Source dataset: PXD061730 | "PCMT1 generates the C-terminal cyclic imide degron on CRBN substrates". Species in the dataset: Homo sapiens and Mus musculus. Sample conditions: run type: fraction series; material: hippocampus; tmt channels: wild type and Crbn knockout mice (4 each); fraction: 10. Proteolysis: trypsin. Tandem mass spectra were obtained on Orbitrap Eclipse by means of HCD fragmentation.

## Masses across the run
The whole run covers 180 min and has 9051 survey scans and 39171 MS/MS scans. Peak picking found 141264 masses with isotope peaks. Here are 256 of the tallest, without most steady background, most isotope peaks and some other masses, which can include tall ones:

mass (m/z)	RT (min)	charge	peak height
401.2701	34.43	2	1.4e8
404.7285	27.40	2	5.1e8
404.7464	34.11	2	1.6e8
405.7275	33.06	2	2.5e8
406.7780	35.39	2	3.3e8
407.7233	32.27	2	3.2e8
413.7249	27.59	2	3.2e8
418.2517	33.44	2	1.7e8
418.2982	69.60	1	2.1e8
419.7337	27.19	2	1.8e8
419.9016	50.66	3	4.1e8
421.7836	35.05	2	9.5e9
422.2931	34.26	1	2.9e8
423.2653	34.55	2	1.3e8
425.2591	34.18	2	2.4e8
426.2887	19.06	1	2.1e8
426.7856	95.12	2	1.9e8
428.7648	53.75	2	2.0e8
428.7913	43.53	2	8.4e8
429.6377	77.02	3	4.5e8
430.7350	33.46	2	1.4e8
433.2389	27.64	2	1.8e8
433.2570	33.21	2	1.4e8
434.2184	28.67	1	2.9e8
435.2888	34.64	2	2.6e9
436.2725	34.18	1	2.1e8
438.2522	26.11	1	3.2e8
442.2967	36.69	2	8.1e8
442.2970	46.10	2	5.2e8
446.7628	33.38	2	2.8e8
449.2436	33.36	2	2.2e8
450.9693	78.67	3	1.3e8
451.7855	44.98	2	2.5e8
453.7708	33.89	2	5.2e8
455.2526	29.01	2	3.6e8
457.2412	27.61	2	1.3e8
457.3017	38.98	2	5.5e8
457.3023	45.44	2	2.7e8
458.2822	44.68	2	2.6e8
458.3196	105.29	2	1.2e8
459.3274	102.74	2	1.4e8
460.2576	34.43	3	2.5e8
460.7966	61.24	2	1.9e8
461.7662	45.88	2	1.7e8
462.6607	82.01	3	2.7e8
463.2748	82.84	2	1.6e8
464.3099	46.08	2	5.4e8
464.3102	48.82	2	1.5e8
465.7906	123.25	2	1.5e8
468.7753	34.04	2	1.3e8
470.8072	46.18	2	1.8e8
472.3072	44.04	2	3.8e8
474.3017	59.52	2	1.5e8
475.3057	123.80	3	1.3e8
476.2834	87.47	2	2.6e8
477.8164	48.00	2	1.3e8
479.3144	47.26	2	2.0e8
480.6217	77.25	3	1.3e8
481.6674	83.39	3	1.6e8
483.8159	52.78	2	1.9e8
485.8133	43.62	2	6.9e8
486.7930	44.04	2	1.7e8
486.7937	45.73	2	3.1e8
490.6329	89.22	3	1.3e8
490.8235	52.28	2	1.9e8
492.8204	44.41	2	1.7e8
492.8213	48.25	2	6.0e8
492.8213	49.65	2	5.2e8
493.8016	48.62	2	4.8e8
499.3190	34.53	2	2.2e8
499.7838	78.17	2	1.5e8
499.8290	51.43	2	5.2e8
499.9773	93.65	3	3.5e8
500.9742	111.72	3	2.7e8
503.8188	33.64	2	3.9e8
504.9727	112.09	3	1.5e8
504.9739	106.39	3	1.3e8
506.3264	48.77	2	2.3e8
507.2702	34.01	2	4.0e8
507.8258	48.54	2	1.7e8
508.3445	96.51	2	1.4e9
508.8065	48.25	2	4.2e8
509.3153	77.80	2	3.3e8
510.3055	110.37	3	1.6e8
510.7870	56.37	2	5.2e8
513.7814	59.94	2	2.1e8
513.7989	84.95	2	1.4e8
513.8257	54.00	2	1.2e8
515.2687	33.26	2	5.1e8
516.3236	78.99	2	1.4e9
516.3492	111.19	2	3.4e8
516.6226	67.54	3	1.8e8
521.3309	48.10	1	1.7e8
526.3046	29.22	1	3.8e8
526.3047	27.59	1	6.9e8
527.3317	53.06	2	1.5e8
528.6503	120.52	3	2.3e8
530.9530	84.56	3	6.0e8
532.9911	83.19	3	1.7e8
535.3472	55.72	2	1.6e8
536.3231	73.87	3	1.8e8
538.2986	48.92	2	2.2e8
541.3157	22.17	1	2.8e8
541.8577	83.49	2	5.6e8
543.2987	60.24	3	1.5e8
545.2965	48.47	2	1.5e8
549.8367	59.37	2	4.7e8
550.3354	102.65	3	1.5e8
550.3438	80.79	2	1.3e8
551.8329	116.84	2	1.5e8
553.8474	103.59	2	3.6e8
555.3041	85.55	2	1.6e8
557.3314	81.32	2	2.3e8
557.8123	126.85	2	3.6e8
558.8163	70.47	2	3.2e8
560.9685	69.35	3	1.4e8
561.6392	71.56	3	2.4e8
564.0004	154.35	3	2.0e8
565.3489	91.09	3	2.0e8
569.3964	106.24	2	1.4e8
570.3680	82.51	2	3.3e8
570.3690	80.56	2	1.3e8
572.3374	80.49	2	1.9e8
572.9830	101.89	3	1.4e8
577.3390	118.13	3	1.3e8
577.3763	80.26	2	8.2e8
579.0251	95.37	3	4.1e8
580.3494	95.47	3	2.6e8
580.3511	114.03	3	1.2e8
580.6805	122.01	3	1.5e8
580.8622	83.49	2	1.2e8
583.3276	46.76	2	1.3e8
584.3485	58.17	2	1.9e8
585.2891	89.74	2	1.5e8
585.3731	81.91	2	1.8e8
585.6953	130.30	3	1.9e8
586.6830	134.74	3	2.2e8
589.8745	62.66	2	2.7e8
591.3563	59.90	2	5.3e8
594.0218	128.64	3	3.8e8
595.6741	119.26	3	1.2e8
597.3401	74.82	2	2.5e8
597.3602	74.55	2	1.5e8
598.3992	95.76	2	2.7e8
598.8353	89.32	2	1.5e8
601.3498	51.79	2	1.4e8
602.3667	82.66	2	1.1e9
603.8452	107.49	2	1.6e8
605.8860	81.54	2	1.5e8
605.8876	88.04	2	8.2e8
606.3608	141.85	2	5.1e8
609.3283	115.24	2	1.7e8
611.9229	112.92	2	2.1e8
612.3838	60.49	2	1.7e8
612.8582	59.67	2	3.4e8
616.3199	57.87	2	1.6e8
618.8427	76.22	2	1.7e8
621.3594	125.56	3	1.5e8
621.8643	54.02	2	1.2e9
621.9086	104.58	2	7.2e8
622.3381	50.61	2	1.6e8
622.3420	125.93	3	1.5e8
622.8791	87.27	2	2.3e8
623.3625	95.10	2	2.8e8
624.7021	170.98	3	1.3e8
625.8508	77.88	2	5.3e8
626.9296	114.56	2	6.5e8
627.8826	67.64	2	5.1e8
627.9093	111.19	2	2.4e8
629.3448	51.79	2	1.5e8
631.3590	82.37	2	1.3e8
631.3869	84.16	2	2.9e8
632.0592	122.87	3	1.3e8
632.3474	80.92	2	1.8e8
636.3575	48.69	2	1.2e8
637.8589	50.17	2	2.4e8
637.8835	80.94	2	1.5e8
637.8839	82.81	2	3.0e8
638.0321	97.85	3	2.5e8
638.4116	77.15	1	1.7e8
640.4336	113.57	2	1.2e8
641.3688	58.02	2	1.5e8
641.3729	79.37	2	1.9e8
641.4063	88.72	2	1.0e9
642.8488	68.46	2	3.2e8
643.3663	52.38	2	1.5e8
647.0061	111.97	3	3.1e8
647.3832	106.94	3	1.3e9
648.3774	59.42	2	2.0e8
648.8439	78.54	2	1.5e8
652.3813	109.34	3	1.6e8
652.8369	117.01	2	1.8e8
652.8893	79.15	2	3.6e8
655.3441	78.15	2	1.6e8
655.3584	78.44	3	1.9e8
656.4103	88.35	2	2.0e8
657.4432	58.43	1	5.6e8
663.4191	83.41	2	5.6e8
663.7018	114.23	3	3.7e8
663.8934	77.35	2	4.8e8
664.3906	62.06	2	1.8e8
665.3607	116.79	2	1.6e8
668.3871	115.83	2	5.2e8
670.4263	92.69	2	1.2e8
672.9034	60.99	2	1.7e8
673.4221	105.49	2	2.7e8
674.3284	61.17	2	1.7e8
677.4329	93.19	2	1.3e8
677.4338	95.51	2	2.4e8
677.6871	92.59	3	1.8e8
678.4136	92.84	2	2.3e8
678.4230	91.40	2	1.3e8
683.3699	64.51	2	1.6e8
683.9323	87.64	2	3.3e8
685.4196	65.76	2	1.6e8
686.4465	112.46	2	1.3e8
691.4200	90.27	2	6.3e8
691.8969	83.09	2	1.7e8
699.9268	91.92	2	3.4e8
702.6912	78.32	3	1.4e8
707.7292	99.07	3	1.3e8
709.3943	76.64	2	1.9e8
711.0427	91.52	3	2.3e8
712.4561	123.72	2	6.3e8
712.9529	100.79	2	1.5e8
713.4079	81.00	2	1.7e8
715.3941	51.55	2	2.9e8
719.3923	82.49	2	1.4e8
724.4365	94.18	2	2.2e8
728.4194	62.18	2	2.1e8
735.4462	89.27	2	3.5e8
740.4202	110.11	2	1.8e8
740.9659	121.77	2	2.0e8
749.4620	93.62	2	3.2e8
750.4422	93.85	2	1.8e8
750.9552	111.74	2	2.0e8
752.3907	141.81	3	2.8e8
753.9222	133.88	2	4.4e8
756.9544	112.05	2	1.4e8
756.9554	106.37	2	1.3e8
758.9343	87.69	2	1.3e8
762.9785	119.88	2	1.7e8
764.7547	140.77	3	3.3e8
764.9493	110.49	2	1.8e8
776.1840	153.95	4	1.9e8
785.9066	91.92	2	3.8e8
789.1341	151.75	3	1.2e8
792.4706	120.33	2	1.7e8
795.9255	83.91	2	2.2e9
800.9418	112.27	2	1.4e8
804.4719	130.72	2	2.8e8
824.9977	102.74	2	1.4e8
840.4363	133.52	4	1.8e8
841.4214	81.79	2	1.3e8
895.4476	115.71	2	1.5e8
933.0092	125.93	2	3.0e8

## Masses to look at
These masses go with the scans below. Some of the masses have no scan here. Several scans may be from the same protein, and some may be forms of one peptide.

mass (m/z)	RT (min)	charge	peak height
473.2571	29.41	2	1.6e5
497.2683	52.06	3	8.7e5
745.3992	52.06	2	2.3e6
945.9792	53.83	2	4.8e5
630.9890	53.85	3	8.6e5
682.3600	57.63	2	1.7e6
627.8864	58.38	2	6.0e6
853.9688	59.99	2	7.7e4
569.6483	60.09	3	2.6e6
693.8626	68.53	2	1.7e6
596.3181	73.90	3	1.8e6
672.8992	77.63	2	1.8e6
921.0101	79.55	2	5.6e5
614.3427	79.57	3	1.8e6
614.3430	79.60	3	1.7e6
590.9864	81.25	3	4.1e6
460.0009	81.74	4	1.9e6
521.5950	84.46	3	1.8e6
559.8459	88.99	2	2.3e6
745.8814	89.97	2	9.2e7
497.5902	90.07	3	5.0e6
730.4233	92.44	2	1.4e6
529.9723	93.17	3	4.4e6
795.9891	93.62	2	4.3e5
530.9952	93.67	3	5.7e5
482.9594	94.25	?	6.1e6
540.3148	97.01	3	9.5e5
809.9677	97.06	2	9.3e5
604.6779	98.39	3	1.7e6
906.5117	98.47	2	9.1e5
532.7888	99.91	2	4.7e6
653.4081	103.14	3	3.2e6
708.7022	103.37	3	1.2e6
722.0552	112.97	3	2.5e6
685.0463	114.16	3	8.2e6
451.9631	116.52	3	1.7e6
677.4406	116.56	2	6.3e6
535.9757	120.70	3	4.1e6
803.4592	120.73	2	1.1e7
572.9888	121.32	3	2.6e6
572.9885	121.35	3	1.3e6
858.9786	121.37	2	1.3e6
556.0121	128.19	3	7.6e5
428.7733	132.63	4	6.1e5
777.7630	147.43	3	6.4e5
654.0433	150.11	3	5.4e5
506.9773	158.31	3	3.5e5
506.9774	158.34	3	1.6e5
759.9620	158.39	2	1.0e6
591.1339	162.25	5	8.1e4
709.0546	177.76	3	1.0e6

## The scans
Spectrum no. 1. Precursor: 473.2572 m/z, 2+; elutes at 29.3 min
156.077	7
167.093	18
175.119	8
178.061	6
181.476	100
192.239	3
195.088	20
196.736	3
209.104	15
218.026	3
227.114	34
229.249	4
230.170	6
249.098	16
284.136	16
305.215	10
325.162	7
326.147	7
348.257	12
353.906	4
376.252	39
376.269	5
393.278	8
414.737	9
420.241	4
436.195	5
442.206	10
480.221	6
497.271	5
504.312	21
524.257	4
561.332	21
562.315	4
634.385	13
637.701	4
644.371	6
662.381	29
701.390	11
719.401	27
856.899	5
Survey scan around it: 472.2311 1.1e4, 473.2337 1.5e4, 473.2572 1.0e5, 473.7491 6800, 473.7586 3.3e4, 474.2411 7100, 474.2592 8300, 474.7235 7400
First choice: (+304.21)-AQGTGHA (prob. 99%)
Protein: Guanylate kinase (Guk1, Q64520)
What each peak is: 167.093 (int(GH-28)), 195.088 (int(GH)), 209.104 (y2-18), 227.114 (y2), 284.136 (y3), 305.215 (intact tag), 348.257 (a1), 376.252 (b1), 442.206 (y5), 504.312 (b2), 561.332 (b3), 634.385 (a4), 644.371 (b4-18), 662.381 (b4), 701.390 (b5-18), 719.401 (b5)

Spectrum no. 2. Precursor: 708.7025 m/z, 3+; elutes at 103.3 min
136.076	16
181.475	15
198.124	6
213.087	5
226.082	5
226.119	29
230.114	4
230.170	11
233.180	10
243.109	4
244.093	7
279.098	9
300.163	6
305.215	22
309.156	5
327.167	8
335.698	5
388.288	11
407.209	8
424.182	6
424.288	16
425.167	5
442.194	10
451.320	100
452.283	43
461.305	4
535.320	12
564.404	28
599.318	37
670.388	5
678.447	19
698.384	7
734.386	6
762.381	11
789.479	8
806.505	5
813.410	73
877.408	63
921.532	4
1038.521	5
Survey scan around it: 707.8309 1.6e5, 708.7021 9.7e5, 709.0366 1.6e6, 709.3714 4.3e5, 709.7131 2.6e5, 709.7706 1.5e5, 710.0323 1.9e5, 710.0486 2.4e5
First choice: (+304.21)-FM(+15.99)YDPQTDQNIK(+304.21) (prob. 99%)
Protein: Ubiquitin carboxyl-terminal hydrolase 7 (Usp7, Q6A4J8)
What each peak is: 136.076 (imm. Y), 198.124 (int(PQ-28)), 213.087 (int(DP)), 226.119 (int(PQ)), 230.114 (int(QT)), 243.109 (int(QN)), 244.093 (int(DQ)), 279.098 (int(YD)), 305.215 (intact tag), 309.156 (int(PQT-18)), 327.167 (int(PQT)), 424.288 (a1), 442.194 (int(DPQT)), 451.320 (y1), 452.283 (b1), 535.320 (b2-64), 564.404 (y2), 599.318 (b2), 678.447 (y3), 698.384 (b3-64), 734.386 (a3), 762.381 (b3), 789.479 (y4-17), 806.505 (y4), 813.410 (b4-64), 877.408 (b4), 921.532 (y5), 1038.521 (b6-64)

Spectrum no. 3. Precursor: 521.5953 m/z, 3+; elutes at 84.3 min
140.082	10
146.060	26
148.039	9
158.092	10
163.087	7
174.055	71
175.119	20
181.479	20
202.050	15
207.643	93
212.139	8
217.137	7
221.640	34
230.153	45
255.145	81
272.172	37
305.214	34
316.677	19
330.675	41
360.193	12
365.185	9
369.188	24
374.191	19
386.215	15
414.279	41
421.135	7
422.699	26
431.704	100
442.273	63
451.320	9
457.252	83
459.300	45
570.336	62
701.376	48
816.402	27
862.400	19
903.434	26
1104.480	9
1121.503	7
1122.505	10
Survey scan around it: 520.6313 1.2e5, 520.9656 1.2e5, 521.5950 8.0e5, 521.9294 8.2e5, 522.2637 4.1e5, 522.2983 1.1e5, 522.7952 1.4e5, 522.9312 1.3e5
First choice: unassigned

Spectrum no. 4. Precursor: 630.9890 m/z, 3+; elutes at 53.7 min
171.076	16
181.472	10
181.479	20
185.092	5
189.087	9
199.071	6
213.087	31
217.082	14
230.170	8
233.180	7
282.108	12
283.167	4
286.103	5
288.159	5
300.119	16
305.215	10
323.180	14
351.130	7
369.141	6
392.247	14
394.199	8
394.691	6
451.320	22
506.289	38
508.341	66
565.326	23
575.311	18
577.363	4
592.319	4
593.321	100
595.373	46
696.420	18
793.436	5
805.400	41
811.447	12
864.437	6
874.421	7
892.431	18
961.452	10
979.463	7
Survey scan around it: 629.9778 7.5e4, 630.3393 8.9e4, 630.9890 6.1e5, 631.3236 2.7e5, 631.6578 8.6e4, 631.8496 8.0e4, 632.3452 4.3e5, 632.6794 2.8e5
First choice: (+304.21)-SNSPDSSTDTSGK(+304.21) (prob. 99%)
Protein: Poly(A) RNA polymerase, mitochondrial (Mtpap, Q9D0D3)
What each peak is: 171.076 (int(ST-18)), 185.092 (int(SP)), 189.087 (int(ST)), 199.071 (int(TD-18)), 213.087 (int(PD)), 217.082 (int(TD)), 282.108 (int(SPD-18)), 300.119 (int(SPD)), 305.215 (intact tag), 392.247 (b1), 451.320 (y1), 506.289 (b2), 508.341 (y2), 565.326 (a3), 575.311 (b3-18), 577.363 (y3-18), 593.321 (b3), 595.373 (y3), 696.420 (y4), 793.436 (y5-18), 805.400 (b5), 811.447 (y5), 864.437 (a6), 874.421 (b6-18), 892.431 (b6), 961.452 (b7-18), 979.463 (b7)

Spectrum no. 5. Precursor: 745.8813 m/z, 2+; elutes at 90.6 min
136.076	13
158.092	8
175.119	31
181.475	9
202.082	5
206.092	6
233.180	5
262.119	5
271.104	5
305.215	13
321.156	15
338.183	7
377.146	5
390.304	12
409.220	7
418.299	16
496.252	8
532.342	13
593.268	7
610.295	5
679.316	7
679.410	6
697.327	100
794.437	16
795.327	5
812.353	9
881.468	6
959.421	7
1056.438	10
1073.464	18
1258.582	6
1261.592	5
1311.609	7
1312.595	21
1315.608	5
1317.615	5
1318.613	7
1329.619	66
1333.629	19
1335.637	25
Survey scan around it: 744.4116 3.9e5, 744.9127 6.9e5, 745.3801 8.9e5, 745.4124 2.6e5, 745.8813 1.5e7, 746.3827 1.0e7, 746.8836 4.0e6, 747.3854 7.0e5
First choice: (+304.21)-INFDSNSAYR (prob. 99%)
Protein: Succinate--CoA ligase [ADP-forming] subunit beta, mitochondrial (Sucla2, Q9Z2I9)
What each peak is: 136.076 (imm. Y), 158.092 (y1-17), 175.119 (y1), 202.082 (int(SN)), 262.119 (int(NF)), 305.215 (intact tag), 321.156 (y2-17), 338.183 (y2), 377.146 (int(NFD)), 390.304 (a1), 409.220 (y3), 418.299 (b1), 496.252 (y4), 532.342 (b2), 593.268 (y5-17), 610.295 (y5), 679.316 (y6-18), 679.410 (b3), 697.327 (y6), 794.437 (b4), 795.327 (y7-17), 812.353 (y7), 881.468 (b5), 959.421 (y8), 1056.438 (y9-17), 1073.464 (y9)

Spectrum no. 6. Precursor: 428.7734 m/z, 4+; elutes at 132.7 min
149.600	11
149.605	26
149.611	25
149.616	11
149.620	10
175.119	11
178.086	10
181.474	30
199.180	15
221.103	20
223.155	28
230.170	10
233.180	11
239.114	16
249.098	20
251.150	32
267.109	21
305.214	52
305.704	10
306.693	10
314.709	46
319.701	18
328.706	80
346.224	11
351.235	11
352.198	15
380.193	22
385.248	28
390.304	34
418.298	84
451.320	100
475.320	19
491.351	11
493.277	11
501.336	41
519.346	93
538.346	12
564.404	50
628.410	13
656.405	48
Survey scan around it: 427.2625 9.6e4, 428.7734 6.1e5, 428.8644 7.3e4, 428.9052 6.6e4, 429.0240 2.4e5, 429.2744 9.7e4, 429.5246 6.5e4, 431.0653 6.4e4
First choice: (+304.21)-LTHLIEHLK(+304.21) (prob. 99%)
Protein: Pericentriolar material 1 protein (Pcm1, Q9R0L6)
What each peak is: 221.103 (int(TH-18)), 223.155 (int(HL-28)), 239.114 (int(TH)), 249.098 (int(EH-18)), 251.150 (int(HL)), 267.109 (int(EH)), 305.214 (intact tag), 319.701 (b3-18^2), 328.706 (b3^2), 351.235 (y3^2), 352.198 (int(THL)), 380.193 (int(IEH)), 385.248 (b4^2), 390.304 (a1), 418.298 (b1), 451.320 (y1), 491.351 (a2), 493.277 (int(HLIE)), 501.336 (b2-18), 519.346 (b2), 564.404 (y2), 628.410 (a3), 656.405 (b3)

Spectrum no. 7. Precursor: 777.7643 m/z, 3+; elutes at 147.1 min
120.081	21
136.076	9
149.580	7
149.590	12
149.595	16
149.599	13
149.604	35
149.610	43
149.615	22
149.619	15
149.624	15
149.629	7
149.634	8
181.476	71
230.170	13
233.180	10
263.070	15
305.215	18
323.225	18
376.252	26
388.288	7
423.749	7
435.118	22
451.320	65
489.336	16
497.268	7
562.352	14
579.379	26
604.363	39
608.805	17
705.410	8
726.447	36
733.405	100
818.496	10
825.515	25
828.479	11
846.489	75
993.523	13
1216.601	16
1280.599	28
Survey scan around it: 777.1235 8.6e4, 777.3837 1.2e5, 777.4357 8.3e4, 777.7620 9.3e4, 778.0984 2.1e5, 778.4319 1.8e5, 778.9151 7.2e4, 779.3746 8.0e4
First choice: (+304.21)-ALDELM(+15.99)DGDIIVFQK(+304.21) (prob. 99%)
Protein: Ubiquitin carboxyl-terminal hydrolase 7 (Usp7, Q6A4J8)
What each peak is: 120.081 (imm. F), 263.070 (int(M(+15.99)D)), 305.215 (intact tag), 376.252 (b1), 435.118 (int(M(+15.99)DGD)), 451.320 (y1), 489.336 (b2), 562.352 (y2-17), 579.379 (y2), 604.363 (b3), 705.410 (a4), 726.447 (y3), 733.405 (b4), 818.496 (a5), 825.515 (y4), 828.479 (b5-18), 846.489 (b5), 993.523 (b6), 1216.601 (b9-64), 1280.599 (b9)

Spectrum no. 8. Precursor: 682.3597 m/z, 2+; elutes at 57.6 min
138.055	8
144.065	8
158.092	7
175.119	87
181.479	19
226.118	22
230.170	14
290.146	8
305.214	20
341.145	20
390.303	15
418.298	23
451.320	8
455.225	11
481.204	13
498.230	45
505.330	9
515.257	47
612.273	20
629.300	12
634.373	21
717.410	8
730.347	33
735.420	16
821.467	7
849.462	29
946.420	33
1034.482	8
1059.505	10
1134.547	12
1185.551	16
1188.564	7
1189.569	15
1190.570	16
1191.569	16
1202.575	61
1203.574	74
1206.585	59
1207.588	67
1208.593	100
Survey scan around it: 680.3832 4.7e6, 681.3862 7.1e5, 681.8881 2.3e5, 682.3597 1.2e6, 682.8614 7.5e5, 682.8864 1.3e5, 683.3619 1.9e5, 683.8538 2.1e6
First choice: (+304.21)-LSETNPQDR (prob. 99%)
Protein: Myelin transcription factor 1-like protein (Myt1l, P97500)
What each peak is: 158.092 (y1-17), 175.119 (y1), 226.118 (int(PQ)), 290.146 (y2), 305.214 (intact tag), 341.145 (int(PQD)), 390.303 (a1), 418.298 (b1), 498.230 (y4-17), 505.330 (b2), 515.257 (y4), 612.273 (y5-17), 629.300 (y5), 634.373 (b3), 717.410 (b4-18), 730.347 (y6), 735.420 (b4), 821.467 (a5), 849.462 (b5), 946.420 (y8)

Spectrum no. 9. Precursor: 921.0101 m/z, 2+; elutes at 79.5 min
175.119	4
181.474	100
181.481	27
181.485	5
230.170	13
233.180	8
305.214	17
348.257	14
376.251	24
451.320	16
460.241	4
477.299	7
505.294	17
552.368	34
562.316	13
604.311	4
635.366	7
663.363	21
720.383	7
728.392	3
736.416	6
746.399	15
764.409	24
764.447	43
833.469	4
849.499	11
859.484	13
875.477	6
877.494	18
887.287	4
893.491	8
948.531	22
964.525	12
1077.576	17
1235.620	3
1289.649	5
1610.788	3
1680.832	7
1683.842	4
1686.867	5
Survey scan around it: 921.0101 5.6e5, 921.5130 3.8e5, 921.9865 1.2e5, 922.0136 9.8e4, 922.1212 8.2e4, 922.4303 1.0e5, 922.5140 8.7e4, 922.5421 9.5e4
First choice: (+304.21)-AEGTTIAEPDTK(+304.21) (prob. 99%)
Protein: CapZ-interacting protein (Rcsd1, Q3UZA1)
What each peak is: 305.214 (intact tag), 348.257 (a1), 376.251 (b1), 451.320 (y1), 477.299 (a2), 505.294 (b2), 552.368 (y2), 562.316 (b3), 635.366 (a4), 663.363 (b4), 736.416 (a5), 746.399 (b5-18), 764.409 (b5), 764.447 (y4), 849.499 (a6), 859.484 (b6-18), 875.477 (y5-18), 877.494 (b6), 893.491 (y5), 948.531 (b7), 964.525 (y6), 1077.576 (b8), 1289.649 (b10)

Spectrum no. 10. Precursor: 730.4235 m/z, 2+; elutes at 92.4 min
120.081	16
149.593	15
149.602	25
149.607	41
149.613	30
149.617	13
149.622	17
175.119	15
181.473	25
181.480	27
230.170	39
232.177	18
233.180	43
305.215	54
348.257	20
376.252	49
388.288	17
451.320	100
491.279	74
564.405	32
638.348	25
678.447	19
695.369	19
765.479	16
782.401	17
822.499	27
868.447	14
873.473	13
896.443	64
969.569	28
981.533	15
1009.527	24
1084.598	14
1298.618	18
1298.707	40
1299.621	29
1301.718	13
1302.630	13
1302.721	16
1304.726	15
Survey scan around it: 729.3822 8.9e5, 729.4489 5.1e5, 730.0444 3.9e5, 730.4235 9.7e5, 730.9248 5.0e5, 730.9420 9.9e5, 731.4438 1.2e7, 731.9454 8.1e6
First choice: (+304.21)-ADFGSNIK(+304.21) (prob. 99%)
Protein: Remodeling and spacing factor 1 (Rsf1, E9PWW9)
What each peak is: 120.081 (imm. F), 305.215 (intact tag), 348.257 (a1), 376.252 (b1), 451.320 (y1), 491.279 (b2), 564.405 (y2), 638.348 (b3), 678.447 (y3), 695.369 (b4), 765.479 (y4), 782.401 (b5), 822.499 (y5), 868.447 (a6), 896.443 (b6), 969.569 (y6), 981.533 (a7), 1009.527 (b7), 1084.598 (y7)

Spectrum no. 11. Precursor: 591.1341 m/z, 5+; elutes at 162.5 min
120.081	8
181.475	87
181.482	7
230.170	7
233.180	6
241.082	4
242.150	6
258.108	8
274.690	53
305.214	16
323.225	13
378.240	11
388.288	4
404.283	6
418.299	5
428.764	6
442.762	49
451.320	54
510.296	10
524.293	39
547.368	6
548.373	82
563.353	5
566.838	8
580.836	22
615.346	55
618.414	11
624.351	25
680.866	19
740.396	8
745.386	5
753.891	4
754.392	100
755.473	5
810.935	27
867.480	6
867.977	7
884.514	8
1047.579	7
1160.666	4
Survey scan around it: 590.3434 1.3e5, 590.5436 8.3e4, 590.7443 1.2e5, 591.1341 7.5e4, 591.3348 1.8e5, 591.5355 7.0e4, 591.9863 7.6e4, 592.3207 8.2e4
First choice: (+304.21)-LSLHEYLSMELLQEAGVSVPK(+304.21) (prob. 99%)
Protein: Succinate--CoA ligase [ADP-forming] subunit beta, mitochondrial (Sucla2, Q9Z2I9)
What each peak is: 242.150 (int(LQ)), 258.108 (int(QE)), 274.690 (y2^2), 305.214 (intact tag), 378.240 (b4^2), 418.299 (b1), 442.762 (b5^2), 451.320 (y1), 524.293 (b6^2), 548.373 (y2), 580.836 (b7^2), 615.346 (b8-18^2), 618.414 (b3), 624.351 (b8^2), 680.866 (b9-18^2), 745.386 (b10-18^2), 754.392 (b10^2), 755.473 (b4), 810.935 (b11^2), 867.480 (b12^2), 867.977 (b12^2 13C), 884.514 (b5), 1047.579 (b6), 1160.666 (b7)

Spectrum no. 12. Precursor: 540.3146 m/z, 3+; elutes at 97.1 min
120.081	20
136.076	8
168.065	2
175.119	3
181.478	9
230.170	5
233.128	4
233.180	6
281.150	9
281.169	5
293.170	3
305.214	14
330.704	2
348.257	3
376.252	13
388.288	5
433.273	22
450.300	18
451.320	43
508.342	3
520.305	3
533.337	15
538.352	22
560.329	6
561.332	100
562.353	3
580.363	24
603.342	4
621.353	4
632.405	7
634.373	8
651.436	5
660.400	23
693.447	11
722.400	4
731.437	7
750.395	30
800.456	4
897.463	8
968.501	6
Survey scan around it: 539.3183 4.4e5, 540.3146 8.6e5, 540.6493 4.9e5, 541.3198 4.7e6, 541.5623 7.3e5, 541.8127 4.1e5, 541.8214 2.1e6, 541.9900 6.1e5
First choice: (+304.21)-QSTEFAISK(+304.21) (prob. 99%)
Protein: Myotubularin-related protein 10 (Mtmr10, Q7TPM9)
What each peak is: 120.081 (imm. F), 305.214 (intact tag), 433.273 (b1), 451.320 (y1), 520.305 (b2), 538.352 (y2), 603.342 (b3-18), 621.353 (b3), 651.436 (y3), 722.400 (a4), 750.395 (b4), 897.463 (b5), 968.501 (b6)

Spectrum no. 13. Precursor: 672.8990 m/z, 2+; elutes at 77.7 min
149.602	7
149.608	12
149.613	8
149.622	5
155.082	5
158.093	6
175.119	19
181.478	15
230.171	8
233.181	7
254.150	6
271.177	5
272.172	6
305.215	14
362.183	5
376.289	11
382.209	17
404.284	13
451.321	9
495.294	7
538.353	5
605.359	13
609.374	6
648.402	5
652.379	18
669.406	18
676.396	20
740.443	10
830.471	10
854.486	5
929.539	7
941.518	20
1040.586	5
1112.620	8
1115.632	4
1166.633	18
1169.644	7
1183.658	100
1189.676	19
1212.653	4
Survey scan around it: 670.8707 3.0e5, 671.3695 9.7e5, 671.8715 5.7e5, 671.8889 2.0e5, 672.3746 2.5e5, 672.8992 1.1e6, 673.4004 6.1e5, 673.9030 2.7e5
First choice: (+304.21)-VSNAPGVQIR (prob. 99%)
Protein: Phosphatidylcholine-sterol acyltransferase (Lcat, P16301)
What each peak is: 158.093 (y1-17), 175.119 (y1), 254.150 (int(PGV)), 271.177 (y2-17), 305.215 (intact tag), 376.289 (a1), 382.209 (int(PGVQ)), 404.284 (b1), 495.294 (int(PGVQI)), 605.359 (b3), 648.402 (a4), 652.379 (y6-17), 669.406 (y6), 676.396 (b4), 740.443 (y7), 830.471 (b6), 854.486 (y8), 929.539 (b7), 941.518 (y9)

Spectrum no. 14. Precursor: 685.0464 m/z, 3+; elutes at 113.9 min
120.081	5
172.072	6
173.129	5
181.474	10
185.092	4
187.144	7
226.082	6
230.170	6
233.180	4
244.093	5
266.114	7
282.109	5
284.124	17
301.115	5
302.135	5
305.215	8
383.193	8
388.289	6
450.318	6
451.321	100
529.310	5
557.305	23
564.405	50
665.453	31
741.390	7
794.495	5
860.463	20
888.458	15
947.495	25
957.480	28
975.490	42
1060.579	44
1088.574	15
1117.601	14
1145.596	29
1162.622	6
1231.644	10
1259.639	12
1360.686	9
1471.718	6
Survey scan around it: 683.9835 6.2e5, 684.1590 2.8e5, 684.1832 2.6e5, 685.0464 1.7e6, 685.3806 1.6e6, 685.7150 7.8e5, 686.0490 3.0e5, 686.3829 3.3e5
First choice: (+42.01)-ASTVRPSFSLGNETLK(+304.21) (prob. 99%)
Protein: Xaa-Pro dipeptidase (Pepd, Q11136)
What each peak is: 120.081 (imm. F), 172.072 (int(GN)), 185.092 (int(PS)), 226.082 (int(NE-18)), 244.093 (int(NE)), 284.124 (b3-18), 301.115 (int(GNE)), 302.135 (b3), 305.215 (intact tag), 383.193 (b4-18), 451.321 (y1), 529.310 (a5), 557.305 (b5), 564.405 (y2), 665.453 (y3), 741.390 (b7), 794.495 (y4), 860.463 (a8), 888.458 (b8), 947.495 (a9), 957.480 (b9-18), 975.490 (b9), 1060.579 (a10), 1088.574 (b10), 1117.601 (a11), 1145.596 (b11), 1231.644 (a12), 1259.639 (b12), 1471.718 (b14-18)

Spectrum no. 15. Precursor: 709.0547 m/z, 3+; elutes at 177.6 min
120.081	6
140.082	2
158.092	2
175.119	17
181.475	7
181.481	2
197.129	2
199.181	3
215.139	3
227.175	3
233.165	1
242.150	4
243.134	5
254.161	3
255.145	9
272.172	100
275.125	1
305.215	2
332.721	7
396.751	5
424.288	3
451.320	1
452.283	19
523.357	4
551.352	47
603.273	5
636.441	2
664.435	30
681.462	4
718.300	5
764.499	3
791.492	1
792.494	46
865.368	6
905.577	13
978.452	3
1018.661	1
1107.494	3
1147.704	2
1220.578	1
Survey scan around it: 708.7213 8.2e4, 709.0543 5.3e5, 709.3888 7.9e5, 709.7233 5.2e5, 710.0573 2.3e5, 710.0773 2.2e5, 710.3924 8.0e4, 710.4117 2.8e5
First choice: (+304.21)-FVLQLLELFDSEDPR (prob. 99%)
Protein: Serine/threonine-protein phosphatase 2A 56 kDa regulatory subunit epsilon isoform (Ppp2r5e, Q61151) (or a close relative)
What each peak is: 120.081 (imm. F), 158.092 (y1-17), 175.119 (y1), 199.181 (int(LL-28)), 215.139 (int(LE-28)), 227.175 (int(LL)), 242.150 (int(LQ)), 243.134 (int(LE)), 254.161 (y2-18), 255.145 (y2-17), 272.172 (y2), 305.215 (intact tag), 424.288 (a1), 452.283 (b1), 523.357 (a2), 551.352 (b2), 603.273 (y5), 636.441 (a3), 664.435 (b3), 718.300 (y6), 764.499 (a4), 792.494 (b4), 865.368 (y7), 905.577 (b5), 978.452 (y8), 1018.661 (b6), 1107.494 (y9), 1147.704 (b7), 1220.578 (y10)

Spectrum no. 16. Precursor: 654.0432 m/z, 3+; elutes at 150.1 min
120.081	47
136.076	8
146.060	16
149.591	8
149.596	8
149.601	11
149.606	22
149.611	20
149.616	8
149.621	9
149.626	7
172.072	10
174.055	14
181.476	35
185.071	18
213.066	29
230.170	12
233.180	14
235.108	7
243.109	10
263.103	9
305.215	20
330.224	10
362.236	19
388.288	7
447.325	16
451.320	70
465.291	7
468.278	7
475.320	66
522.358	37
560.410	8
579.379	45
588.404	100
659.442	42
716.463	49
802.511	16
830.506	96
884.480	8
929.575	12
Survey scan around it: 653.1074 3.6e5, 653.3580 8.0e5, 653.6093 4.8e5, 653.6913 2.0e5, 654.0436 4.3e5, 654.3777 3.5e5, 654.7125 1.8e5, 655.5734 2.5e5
First choice: (+304.21)-GLLAGNVFDW(+3.99)GAK(+304.21) (prob. 90%)
Protein: 4'-phosphopantetheine phosphatase (Pank4, Q80YV4)
What each peak is: 120.081 (imm. F), 172.072 (int(GN)), 235.108 (int(FD-28)), 243.109 (int(AGN)), 263.103 (int(FD)), 305.215 (intact tag), 362.236 (b1), 447.325 (a2), 451.320 (y1), 475.320 (b2), 522.358 (y2), 560.410 (a3), 579.379 (y3), 588.404 (b3), 659.442 (b4), 716.463 (b5), 802.511 (a6), 830.506 (b6), 884.480 (y5), 929.575 (b7)

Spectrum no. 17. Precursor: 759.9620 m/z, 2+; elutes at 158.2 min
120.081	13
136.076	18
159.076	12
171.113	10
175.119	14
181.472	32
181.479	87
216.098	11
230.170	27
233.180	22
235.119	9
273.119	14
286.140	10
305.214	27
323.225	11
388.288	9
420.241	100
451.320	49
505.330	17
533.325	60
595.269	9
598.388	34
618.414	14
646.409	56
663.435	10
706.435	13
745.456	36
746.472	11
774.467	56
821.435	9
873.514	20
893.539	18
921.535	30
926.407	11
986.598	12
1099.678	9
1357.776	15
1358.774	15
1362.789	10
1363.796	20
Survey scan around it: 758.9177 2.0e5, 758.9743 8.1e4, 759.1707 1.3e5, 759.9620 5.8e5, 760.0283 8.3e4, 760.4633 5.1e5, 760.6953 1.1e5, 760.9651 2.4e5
First choice: (+304.21)-DLLQFFK(+304.21) (prob. 99%)
Protein: Ubiquitin carboxyl-terminal hydrolase 7 (Usp7, Q6A4J8)
What each peak is: 120.081 (imm. F), 305.214 (intact tag), 420.241 (b1), 451.320 (y1), 505.330 (a2), 533.325 (b2), 598.388 (y2), 618.414 (a3), 646.409 (b3), 745.456 (y3), 746.472 (a4), 774.467 (b4), 873.514 (y4), 893.539 (a5), 921.535 (b5), 986.598 (y5), 1099.678 (y6)

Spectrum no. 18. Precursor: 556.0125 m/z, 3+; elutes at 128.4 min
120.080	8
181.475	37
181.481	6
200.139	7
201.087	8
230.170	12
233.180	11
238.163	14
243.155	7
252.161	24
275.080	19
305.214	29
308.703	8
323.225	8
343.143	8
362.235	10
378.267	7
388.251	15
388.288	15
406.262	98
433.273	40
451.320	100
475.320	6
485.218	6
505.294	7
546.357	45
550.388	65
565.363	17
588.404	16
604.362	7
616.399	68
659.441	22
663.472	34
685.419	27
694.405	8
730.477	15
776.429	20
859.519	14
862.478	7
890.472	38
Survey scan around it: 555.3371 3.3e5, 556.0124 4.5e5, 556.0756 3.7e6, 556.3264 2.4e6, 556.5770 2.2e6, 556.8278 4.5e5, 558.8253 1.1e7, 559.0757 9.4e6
First choice: (+304.21)-TPLC(+57.02)NLLVK(+304.21) (prob. 50%); alternatively (+304.21)-TPLC(+57.02)NILVK(+304.21) (prob. 50%)
Protein: Protein C-mannosyl-transferase DPY19L1 (Dpy19l1, A6X919)
What each peak is, taking the likeliest candidate: 275.080 (int(C(+57.02)N)), 305.214 (intact tag), 378.267 (a1), 406.262 (b1), 451.320 (y1), 475.320 (a2), 485.218 (int(PLC(+57.02)N)), 550.388 (y2), 588.404 (a3), 616.399 (b3), 663.472 (y3), 776.429 (b4), 862.478 (a5), 890.472 (b5)
Likely co-fragmented peptide: (+304.21)-QLIAELENK(+304.21)/3 at m/z 556.01, with 546.357 (b2), 565.363 (y2), 659.441 (b3), 694.405 (y3), 730.477 (b4), 859.519 (b5)

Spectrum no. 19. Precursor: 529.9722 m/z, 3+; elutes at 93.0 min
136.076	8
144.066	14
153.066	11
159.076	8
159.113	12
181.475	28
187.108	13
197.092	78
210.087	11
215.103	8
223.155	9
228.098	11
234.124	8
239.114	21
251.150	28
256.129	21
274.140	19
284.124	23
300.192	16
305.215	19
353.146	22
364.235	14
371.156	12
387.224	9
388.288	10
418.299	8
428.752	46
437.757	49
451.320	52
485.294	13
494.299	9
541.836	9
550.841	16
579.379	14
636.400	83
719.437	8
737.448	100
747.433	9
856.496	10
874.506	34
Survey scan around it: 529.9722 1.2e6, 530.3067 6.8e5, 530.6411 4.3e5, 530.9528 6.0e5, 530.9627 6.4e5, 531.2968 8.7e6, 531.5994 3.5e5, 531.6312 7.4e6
First choice: (+42.01)-TASSVLLHTGQK(+304.21) (prob. 99%)
Protein: Aldo-keto reductase family 1 member A1 (Akr1a1, Q9JII6)
What each peak is: 144.066 (b1), 159.076 (int(AS)), 187.108 (a2), 197.092 (b2-18), 215.103 (b2), 223.155 (int(LH-28)), 239.114 (int(HT)), 251.150 (int(LH)), 274.140 (a3), 284.124 (b3-18), 300.192 (int(SVL)), 305.215 (intact tag), 364.235 (int(LLH)), 371.156 (b4-18), 387.224 (int(SSVL)), 428.752 (y5-18^2), 437.757 (y5^2), 451.320 (y1), 485.294 (y6-18^2), 494.299 (y6^2), 541.836 (y7-18^2), 550.841 (y7^2), 579.379 (y2), 636.400 (y3), 719.437 (y4-18), 737.448 (y4), 856.496 (y5-18), 874.506 (y5)

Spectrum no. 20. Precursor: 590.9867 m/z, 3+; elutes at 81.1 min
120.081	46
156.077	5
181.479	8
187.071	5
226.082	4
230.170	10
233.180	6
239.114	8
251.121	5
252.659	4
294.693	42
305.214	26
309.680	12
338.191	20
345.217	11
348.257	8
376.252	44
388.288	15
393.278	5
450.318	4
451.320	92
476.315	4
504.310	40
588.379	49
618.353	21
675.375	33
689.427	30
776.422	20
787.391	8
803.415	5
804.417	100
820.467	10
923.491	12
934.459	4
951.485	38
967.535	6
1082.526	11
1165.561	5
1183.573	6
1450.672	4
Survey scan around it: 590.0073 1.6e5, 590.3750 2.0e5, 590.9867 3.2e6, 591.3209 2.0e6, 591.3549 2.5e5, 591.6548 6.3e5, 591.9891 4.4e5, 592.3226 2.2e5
First choice: (+304.21)-AQNGEFMTHK(+304.21) (prob. 99%)
Protein: Caldesmon 1 (Cald1, E9QA15)
What each peak is: 120.081 (imm. F), 187.071 (int(GE)), 239.114 (int(TH)), 294.693 (y2^2), 305.214 (intact tag), 345.217 (y3^2), 348.257 (a1), 376.252 (b1), 451.320 (y1), 476.315 (a2), 504.310 (b2), 588.379 (y2), 618.353 (b3), 675.375 (b4), 689.427 (y3), 776.422 (a5), 787.391 (b5-17), 804.417 (b5), 820.467 (y4), 923.491 (a6), 934.459 (b6-17), 951.485 (b6), 967.535 (y5), 1082.526 (b7), 1165.561 (b8-18), 1183.573 (b8)

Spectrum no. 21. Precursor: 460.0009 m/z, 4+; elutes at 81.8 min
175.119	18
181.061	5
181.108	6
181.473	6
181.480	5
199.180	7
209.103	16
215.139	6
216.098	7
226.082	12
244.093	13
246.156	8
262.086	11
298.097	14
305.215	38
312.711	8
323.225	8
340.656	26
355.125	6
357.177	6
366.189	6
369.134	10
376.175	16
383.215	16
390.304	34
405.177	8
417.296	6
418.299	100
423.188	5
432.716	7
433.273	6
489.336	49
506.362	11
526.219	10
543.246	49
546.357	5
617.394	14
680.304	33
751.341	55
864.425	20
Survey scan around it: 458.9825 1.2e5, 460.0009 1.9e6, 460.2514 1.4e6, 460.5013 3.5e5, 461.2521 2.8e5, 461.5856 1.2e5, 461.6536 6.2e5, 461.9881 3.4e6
First choice: (+304.21)-LAQNELIAHC(+57.02)HAR (prob. 99%)
Protein: Aldo-keto reductase family 1 member A1 (Akr1a1, Q9JII6)
What each peak is: 175.119 (y1), 181.108 (int(AH-28)), 209.103 (int(AH)), 216.098 (int(NE-28)), 226.082 (int(NE-18)), 244.093 (int(NE)), 246.156 (y2), 298.097 (int(HC(+57.02))), 305.215 (intact tag), 340.656 (y5^2), 357.177 (int(NEL)), 366.189 (y3-17), 369.134 (int(AHC(+57.02))), 376.175 (y6^2), 383.215 (y3), 390.304 (a1), 418.299 (b1), 432.716 (y7^2), 489.336 (b2), 526.219 (y4-17), 543.246 (y4), 617.394 (b3), 680.304 (y5), 751.341 (y6), 864.425 (y7)

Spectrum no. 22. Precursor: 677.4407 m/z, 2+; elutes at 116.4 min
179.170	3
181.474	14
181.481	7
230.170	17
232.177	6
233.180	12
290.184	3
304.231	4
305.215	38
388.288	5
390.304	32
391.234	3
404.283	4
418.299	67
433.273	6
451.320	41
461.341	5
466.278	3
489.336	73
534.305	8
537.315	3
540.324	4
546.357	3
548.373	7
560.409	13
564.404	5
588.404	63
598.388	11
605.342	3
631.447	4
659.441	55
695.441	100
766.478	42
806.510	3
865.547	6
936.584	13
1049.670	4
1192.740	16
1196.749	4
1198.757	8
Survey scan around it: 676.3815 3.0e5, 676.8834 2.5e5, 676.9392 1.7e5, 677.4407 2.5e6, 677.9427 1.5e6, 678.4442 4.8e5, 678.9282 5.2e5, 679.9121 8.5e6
First choice: (+304.21)-IAVAPFK(+304.21) (prob. 99%)
Protein: Glutathione S-transferase A4 (Gsta4, P24472)
What each peak is: 305.215 (intact tag), 390.304 (a1), 418.299 (b1), 433.273 (y5^2), 451.320 (y1), 461.341 (a2), 489.336 (b2), 560.409 (a3), 588.404 (b3), 598.388 (y2), 631.447 (a4), 659.441 (b4), 695.441 (y3), 766.478 (y4), 865.547 (y5), 936.584 (y6)

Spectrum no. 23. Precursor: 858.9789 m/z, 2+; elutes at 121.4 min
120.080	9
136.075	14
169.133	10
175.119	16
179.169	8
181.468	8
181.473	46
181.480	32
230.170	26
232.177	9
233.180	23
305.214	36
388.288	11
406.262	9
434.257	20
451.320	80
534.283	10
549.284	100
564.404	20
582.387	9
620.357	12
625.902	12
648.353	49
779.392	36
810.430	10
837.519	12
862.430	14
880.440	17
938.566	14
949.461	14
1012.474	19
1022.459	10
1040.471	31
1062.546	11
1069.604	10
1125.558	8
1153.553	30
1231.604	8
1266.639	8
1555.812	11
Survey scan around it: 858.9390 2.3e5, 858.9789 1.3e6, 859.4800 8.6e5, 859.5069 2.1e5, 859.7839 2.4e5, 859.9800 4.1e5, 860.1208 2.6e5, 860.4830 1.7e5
First choice: (+304.21)-EDVMTC(+57.02)LIK(+304.21) (prob. 99%)
Protein: 4'-phosphopantetheine phosphatase (Pank4, Q80YV4)
What each peak is: 305.214 (intact tag), 406.262 (a1), 434.257 (b1), 451.320 (y1), 549.284 (b2), 564.404 (y2), 620.357 (a3), 648.353 (b3), 779.392 (b4), 837.519 (y4), 862.430 (b5-18), 880.440 (b5), 938.566 (y5), 1012.474 (a6), 1022.459 (b6-18), 1040.471 (b6), 1069.604 (y6), 1125.558 (a7), 1153.553 (b7), 1266.639 (b8)

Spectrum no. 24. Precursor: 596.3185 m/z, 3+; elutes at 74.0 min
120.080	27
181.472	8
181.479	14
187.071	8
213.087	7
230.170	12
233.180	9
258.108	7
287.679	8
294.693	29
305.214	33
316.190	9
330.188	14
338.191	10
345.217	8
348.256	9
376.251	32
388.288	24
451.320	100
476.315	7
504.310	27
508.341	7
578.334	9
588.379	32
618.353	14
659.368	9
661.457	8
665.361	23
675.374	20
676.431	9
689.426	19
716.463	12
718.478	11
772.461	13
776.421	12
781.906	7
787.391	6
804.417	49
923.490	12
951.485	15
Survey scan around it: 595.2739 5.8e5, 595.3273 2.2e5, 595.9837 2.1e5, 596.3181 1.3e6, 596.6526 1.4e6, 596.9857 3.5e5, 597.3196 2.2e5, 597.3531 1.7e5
Relative to scan 20, this peptide measures about 16.00 Da heavier. The peaks in common include that scan's b4, b5, b6, y1, y2, y2^2, y3 and y3^2.
First choice: (+304.21)-AQNGEFM(+15.99)THK(+304.21) (prob. 99%)
Protein: Caldesmon 1 (Cald1, E9QA15)
What each peak is: 120.080 (imm. F), 187.071 (int(GE)), 294.693 (y2^2), 305.214 (intact tag), 345.217 (y3^2), 348.256 (a1), 376.251 (b1), 451.320 (y1), 476.315 (a2), 504.310 (b2), 588.379 (y2), 618.353 (b3), 675.374 (b4), 689.426 (y3), 772.461 (y4-64), 776.421 (a5), 787.391 (b5-17), 804.417 (b5), 923.490 (a6), 951.485 (b6)

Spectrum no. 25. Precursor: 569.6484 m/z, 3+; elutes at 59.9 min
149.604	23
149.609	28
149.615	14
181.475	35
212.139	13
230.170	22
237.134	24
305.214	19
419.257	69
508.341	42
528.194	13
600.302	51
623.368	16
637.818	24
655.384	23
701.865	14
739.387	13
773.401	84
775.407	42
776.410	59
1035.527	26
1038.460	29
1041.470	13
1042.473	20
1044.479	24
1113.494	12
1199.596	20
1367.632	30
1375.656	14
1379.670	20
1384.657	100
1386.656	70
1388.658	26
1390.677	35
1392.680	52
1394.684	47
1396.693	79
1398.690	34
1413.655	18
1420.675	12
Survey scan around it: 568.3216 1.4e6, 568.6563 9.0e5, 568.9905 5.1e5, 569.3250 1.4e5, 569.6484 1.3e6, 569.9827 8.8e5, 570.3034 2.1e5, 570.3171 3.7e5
First choice: (+304.21)-NPRPGEEDGK(+304.21) (prob. 90%)
Protein: Guanylate kinase (Guk1, Q64520)
What each peak is: 305.214 (intact tag), 419.257 (b1), 508.341 (y2), 600.302 (b8^2), 623.368 (y3), 655.384 (b3-17), 1035.527 (y7), 1199.596 (b8)

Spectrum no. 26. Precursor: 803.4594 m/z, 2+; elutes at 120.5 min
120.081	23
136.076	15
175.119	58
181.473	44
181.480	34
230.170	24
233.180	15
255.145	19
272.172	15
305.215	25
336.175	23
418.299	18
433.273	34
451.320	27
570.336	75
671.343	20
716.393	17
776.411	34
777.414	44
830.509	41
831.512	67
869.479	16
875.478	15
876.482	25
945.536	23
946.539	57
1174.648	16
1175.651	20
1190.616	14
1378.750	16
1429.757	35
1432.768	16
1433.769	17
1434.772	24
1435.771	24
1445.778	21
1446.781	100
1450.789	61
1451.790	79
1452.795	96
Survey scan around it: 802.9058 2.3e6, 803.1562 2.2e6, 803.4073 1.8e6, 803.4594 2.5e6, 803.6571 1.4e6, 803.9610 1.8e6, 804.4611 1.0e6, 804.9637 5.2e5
First choice: (+304.21)-QIDDVLSVASVR (prob. 99%)
Protein: Aldo-keto reductase family 1 member A1 (Akr1a1, Q9JII6)
What each peak is: 175.119 (y1), 305.215 (intact tag), 433.273 (b1), 776.411 (b4), 830.509 (y8), 875.478 (b5), 945.536 (y9)

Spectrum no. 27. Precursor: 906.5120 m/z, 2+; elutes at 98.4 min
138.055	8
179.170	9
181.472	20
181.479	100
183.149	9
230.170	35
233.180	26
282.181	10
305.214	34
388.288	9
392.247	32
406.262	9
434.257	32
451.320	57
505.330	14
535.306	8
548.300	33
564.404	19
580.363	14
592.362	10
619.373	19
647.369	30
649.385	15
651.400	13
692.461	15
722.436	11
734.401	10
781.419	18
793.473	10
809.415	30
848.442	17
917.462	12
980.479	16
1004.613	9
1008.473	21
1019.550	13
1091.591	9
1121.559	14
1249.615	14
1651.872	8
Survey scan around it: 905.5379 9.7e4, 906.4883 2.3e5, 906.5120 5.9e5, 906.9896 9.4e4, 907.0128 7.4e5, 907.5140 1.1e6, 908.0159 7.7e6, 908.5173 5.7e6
First choice: (+304.21)-SLSGC(+57.02)PIAAAEK(+304.21) (prob. 99%)
Protein: Myelin transcription factor 1-like protein (Myt1l, P97500) (or a close relative)
What each peak is: 282.181 (int(PIA)), 305.214 (intact tag), 392.247 (b1), 451.320 (y1), 505.330 (b2), 580.363 (y2), 592.362 (b3), 649.385 (b4), 651.400 (y3), 722.436 (y4), 781.419 (a5), 793.473 (y5), 809.415 (b5), 1019.550 (b7)

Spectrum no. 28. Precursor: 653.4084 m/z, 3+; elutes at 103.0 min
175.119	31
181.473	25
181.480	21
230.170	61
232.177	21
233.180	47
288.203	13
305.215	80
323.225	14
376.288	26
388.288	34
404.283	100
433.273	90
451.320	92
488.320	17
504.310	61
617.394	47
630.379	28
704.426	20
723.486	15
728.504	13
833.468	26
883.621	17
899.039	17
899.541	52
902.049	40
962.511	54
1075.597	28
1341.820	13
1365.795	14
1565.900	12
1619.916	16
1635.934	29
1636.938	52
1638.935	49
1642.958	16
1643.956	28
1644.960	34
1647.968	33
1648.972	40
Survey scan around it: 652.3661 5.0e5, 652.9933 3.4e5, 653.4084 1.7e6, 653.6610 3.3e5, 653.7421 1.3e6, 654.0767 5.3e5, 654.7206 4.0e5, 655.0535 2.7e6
First choice: (+304.21)-QALSEEIK(+304.21)K(+304.21) (prob. 99%)
Protein: Guanylate kinase (Guk1, Q64520)
What each peak is: 305.215 (intact tag), 433.273 (b1), 451.320 (y1), 504.310 (b2), 617.394 (b3), 704.426 (b4), 833.468 (b5), 883.621 (y2), 962.511 (b6), 1075.597 (b7), 1341.820 (y6)

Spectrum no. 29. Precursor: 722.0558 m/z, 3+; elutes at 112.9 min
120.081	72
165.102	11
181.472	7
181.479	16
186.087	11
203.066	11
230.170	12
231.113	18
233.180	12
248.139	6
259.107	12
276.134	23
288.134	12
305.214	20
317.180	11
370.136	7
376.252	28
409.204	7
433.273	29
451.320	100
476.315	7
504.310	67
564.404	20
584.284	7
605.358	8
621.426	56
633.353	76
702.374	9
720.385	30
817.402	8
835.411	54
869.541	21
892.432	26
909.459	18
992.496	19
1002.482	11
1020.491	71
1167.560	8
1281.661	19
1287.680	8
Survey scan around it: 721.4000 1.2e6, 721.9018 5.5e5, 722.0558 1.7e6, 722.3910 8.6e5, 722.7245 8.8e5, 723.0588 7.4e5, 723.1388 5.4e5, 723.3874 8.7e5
First choice: (+304.21)-AGAESDGQFQFTGIK(+304.21) (prob. 99%)
Protein: ATP synthase F(0) complex subunit k, mitochondrial (Atp5mk, Q78IK2)
What each peak is: 120.081 (imm. F), 186.087 (int(GQ)), 203.066 (int(SD)), 248.139 (int(QF-28)), 276.134 (int(QF)), 305.214 (intact tag), 376.252 (b1), 433.273 (b2), 451.320 (y1), 476.315 (a3), 504.310 (b3), 564.404 (y2), 605.358 (a4), 621.426 (y3), 633.353 (b4), 702.374 (b5-18), 720.385 (b5), 817.402 (b6-18), 835.411 (b6), 869.541 (y5), 892.432 (b7), 992.496 (a8), 1002.482 (b8-18), 1020.491 (b8), 1167.560 (b9)

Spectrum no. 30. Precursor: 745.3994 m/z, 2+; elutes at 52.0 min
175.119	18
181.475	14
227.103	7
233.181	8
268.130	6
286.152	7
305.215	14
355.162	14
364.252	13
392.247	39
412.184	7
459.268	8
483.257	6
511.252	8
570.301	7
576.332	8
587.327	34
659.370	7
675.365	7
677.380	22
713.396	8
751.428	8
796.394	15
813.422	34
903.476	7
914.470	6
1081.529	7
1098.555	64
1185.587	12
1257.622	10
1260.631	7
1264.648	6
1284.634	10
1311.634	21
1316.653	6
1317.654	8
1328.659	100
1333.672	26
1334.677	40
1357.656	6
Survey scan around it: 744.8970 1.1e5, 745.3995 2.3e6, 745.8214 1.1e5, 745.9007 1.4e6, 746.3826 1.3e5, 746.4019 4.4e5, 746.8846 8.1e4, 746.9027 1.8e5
First choice: (+304.21)-SPSTPEQGVQR (prob. 99%)
Protein: Isoform 4 of Protein Aster-B (Gramd1b, Q80TI0-4) (or a close relative)
What each peak is: 175.119 (y1), 227.103 (int(PE)), 286.152 (y2-17), 305.215 (intact tag), 355.162 (int(PEQ)), 364.252 (a1), 392.247 (b1), 412.184 (int(PEQG)), 459.268 (y4), 511.252 (int(PEQGV)), 570.301 (y5-17), 576.332 (b3), 587.327 (y5), 659.370 (b4-18), 677.380 (b4), 796.394 (y7-17), 813.422 (y7), 903.476 (b6), 914.470 (y8), 1081.529 (y10-17), 1098.555 (y10)

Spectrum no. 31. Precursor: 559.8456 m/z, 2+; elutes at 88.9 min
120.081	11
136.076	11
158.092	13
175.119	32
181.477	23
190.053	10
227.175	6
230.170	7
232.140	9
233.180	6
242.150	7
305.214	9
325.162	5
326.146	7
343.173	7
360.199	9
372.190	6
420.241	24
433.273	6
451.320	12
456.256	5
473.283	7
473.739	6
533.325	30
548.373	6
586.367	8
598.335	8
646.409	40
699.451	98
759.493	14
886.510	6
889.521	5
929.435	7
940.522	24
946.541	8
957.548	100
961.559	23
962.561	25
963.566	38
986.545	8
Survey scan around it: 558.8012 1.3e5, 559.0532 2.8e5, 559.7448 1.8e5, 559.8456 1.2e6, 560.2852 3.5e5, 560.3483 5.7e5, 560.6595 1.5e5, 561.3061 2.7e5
First choice: (+304.21)-DILLQGR (prob. 99%)
Protein: Isoform 4 of Protein Aster-B (Gramd1b, Q80TI0-4) (or a close relative)
What each peak is: 158.092 (y1-17), 175.119 (y1), 227.175 (int(IL)), 232.140 (y2), 242.150 (int(LQ)), 305.214 (intact tag), 343.173 (y3-17), 360.199 (y3), 420.241 (b1), 456.256 (y4-17), 473.283 (y4), 533.325 (b2), 586.367 (y5), 646.409 (b3), 699.451 (y6), 759.493 (b4)

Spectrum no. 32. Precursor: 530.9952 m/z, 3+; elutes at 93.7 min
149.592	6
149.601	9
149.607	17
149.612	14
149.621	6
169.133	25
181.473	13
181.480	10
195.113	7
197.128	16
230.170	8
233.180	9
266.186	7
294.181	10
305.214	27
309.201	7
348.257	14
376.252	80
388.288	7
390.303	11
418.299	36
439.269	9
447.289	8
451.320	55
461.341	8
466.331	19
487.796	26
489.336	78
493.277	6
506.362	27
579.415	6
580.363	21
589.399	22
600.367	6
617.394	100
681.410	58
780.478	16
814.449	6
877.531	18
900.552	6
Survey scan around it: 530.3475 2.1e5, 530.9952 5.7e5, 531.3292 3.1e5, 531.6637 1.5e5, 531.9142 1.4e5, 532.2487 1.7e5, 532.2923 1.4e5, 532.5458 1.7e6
First choice: (+304.21)-ALQPPVTEK(+304.21) (prob. 99%)
Protein: Nuclear pore complex protein Nup214 (Nup214, Q80U93)
What each peak is: 169.133 (int(PV-28)), 195.113 (int(PP)), 197.128 (int(PV)), 294.181 (int(PPV)), 305.214 (intact tag), 348.257 (a1), 376.252 (b1), 439.269 (y5^2), 451.320 (y1), 461.341 (a2), 487.796 (y6^2), 489.336 (b2), 580.363 (y2), 589.399 (a3), 600.367 (b3-17), 617.394 (b3), 681.410 (y3), 780.478 (y4), 877.531 (y5)

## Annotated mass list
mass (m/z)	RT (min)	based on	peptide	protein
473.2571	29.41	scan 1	(+304.21)-AQGTGHA	Guk1
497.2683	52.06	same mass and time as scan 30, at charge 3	(+304.21)-SPSTPEQGVQR	Gramd1b (or a close relative)
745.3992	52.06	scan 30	(+304.21)-SPSTPEQGVQR	Gramd1b (or a close relative)
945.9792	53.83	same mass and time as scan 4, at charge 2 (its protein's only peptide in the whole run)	(+304.21)-SNSPDSSTDTSGK(+304.21)	Mtpap (rests on one peptide)
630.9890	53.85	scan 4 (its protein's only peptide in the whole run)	(+304.21)-SNSPDSSTDTSGK(+304.21)	Mtpap (rests on one peptide)
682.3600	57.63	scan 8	(+304.21)-LSETNPQDR	Myt1l
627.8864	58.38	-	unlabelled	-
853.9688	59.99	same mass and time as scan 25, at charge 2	(+304.21)-NPRPGEEDGK(+304.21)	Guk1
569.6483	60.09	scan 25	(+304.21)-NPRPGEEDGK(+304.21)	Guk1
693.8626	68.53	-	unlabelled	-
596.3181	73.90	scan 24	(+304.21)-AQNGEFM(+15.99)THK(+304.21)	Cald1
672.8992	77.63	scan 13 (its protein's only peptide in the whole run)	(+304.21)-VSNAPGVQIR	Lcat (rests on one peptide)
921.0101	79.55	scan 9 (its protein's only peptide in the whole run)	(+304.21)-AEGTTIAEPDTK(+304.21)	Rcsd1 (rests on one peptide)
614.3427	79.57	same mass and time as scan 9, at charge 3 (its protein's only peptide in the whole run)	(+304.21)-AEGTTIAEPDTK(+304.21)	Rcsd1 (rests on one peptide)
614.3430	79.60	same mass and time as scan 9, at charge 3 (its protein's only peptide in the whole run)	(+304.21)-AEGTTIAEPDTK(+304.21)	Rcsd1 (rests on one peptide)
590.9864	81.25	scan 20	(+304.21)-AQNGEFMTHK(+304.21)	Cald1
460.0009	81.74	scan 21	(+304.21)-LAQNELIAHC(+57.02)HAR	Akr1a1
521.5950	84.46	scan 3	unlabelled	-
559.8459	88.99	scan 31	(+304.21)-DILLQGR	Gramd1b (or a close relative)
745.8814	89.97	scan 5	(+304.21)-INFDSNSAYR	Sucla2
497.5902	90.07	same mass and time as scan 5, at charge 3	(+304.21)-INFDSNSAYR	Sucla2
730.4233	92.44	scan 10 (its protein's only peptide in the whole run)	(+304.21)-ADFGSNIK(+304.21)	Rsf1 (rests on one peptide)
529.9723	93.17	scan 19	(+42.01)-TASSVLLHTGQK(+304.21)	Akr1a1
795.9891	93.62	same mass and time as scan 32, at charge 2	(+304.21)-ALQPPVTEK(+304.21)	Nup214
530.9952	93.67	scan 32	(+304.21)-ALQPPVTEK(+304.21)	Nup214
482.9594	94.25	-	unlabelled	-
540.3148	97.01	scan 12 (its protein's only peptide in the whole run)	(+304.21)-QSTEFAISK(+304.21)	Mtmr10 (rests on one peptide)
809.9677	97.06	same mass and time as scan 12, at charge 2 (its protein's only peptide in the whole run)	(+304.21)-QSTEFAISK(+304.21)	Mtmr10 (rests on one peptide)
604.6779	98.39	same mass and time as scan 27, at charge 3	(+304.21)-SLSGC(+57.02)PIAAAEK(+304.21)	Myt1l (or a close relative)
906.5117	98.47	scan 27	(+304.21)-SLSGC(+57.02)PIAAAEK(+304.21)	Myt1l (or a close relative)
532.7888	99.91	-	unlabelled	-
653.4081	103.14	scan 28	(+304.21)-QALSEEIK(+304.21)K(+304.21)	Guk1
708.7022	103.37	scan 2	(+304.21)-FM(+15.99)YDPQTDQNIK(+304.21)	Usp7
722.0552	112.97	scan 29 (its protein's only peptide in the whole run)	(+304.21)-AGAESDGQFQFTGIK(+304.21)	Atp5mk (rests on one peptide)
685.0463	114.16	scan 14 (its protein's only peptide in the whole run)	(+42.01)-ASTVRPSFSLGNETLK(+304.21)	Pepd (rests on one peptide)
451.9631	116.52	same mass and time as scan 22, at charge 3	(+304.21)-IAVAPFK(+304.21)	Gsta4
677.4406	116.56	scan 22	(+304.21)-IAVAPFK(+304.21)	Gsta4
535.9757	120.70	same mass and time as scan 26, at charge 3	(+304.21)-QIDDVLSVASVR	Akr1a1
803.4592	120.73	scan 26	(+304.21)-QIDDVLSVASVR	Akr1a1
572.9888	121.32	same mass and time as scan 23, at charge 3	(+304.21)-EDVMTC(+57.02)LIK(+304.21)	Pank4
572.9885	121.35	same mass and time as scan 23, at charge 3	(+304.21)-EDVMTC(+57.02)LIK(+304.21)	Pank4
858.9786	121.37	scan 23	(+304.21)-EDVMTC(+57.02)LIK(+304.21)	Pank4
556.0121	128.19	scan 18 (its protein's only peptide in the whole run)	(+304.21)-TPLC(+57.02)NLLVK(+304.21) (I or L uncertain)	Dpy19l1 (rests on one peptide)
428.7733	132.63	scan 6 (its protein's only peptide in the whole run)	(+304.21)-LTHLIEHLK(+304.21)	Pcm1 (rests on one peptide)
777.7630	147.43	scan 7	(+304.21)-ALDELM(+15.99)DGDIIVFQK(+304.21)	Usp7
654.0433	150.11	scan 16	(+304.21)-GLLAGNVFDW(+3.99)GAK(+304.21)	Pank4
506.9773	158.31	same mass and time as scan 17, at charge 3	(+304.21)-DLLQFFK(+304.21)	Usp7
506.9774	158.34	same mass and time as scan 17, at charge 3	(+304.21)-DLLQFFK(+304.21)	Usp7
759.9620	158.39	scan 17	(+304.21)-DLLQFFK(+304.21)	Usp7
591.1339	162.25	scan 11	(+304.21)-LSLHEYLSMELLQEAGVSVPK(+304.21)	Sucla2
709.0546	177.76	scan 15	(+304.21)-FVLQLLELFDSEDPR	Ppp2r5e (or a close relative)

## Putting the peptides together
- Scans 1, 25 and 28: 3 peptides of Guanylate kinase (Guk1, Q64520). These scans cover residues 42-51 and 183-198 of its 198 residues.
- Scans 2, 7 and 17: 3 peptides of Ubiquitin carboxyl-terminal hydrolase 7 (Usp7, Q6A4J8). These scans cover residues 410-421, 757-771 and 864-870 of its 1103 residues.
- Scans 5 and 11: 2 peptides of Succinate--CoA ligase [ADP-forming] subunit beta, mitochondrial (Sucla2, Q9Z2I9). These scans cover residues 53-73 and 275-284 of its 463 residues.
- Scans 8 and 27: 2 peptides of Myelin transcription factor 1-like protein (Myt1l, P97500). These scans cover residues 342-350 and 571-582 of its 1187 residues. 1 of the peptides could also come from a close relative.
- Scans 16 and 23: 2 peptides of 4'-phosphopantetheine phosphatase (Pank4, Q80YV4). These scans cover residues 145-153 and 560-572 of its 820 residues.
- Scans 19, 21 and 26: 3 peptides of Aldo-keto reductase family 1 member A1 (Akr1a1, Q9JII6). These scans cover residues 2-13, 168-179 and 191-203 of its 325 residues.
- Scans 30 and 31: 2 peptides of Isoform 4 of Protein Aster-B (Gramd1b, Q80TI0-4). These scans cover residues 197-207 and 266-272 of its 878 residues. Each could also come from a close relative.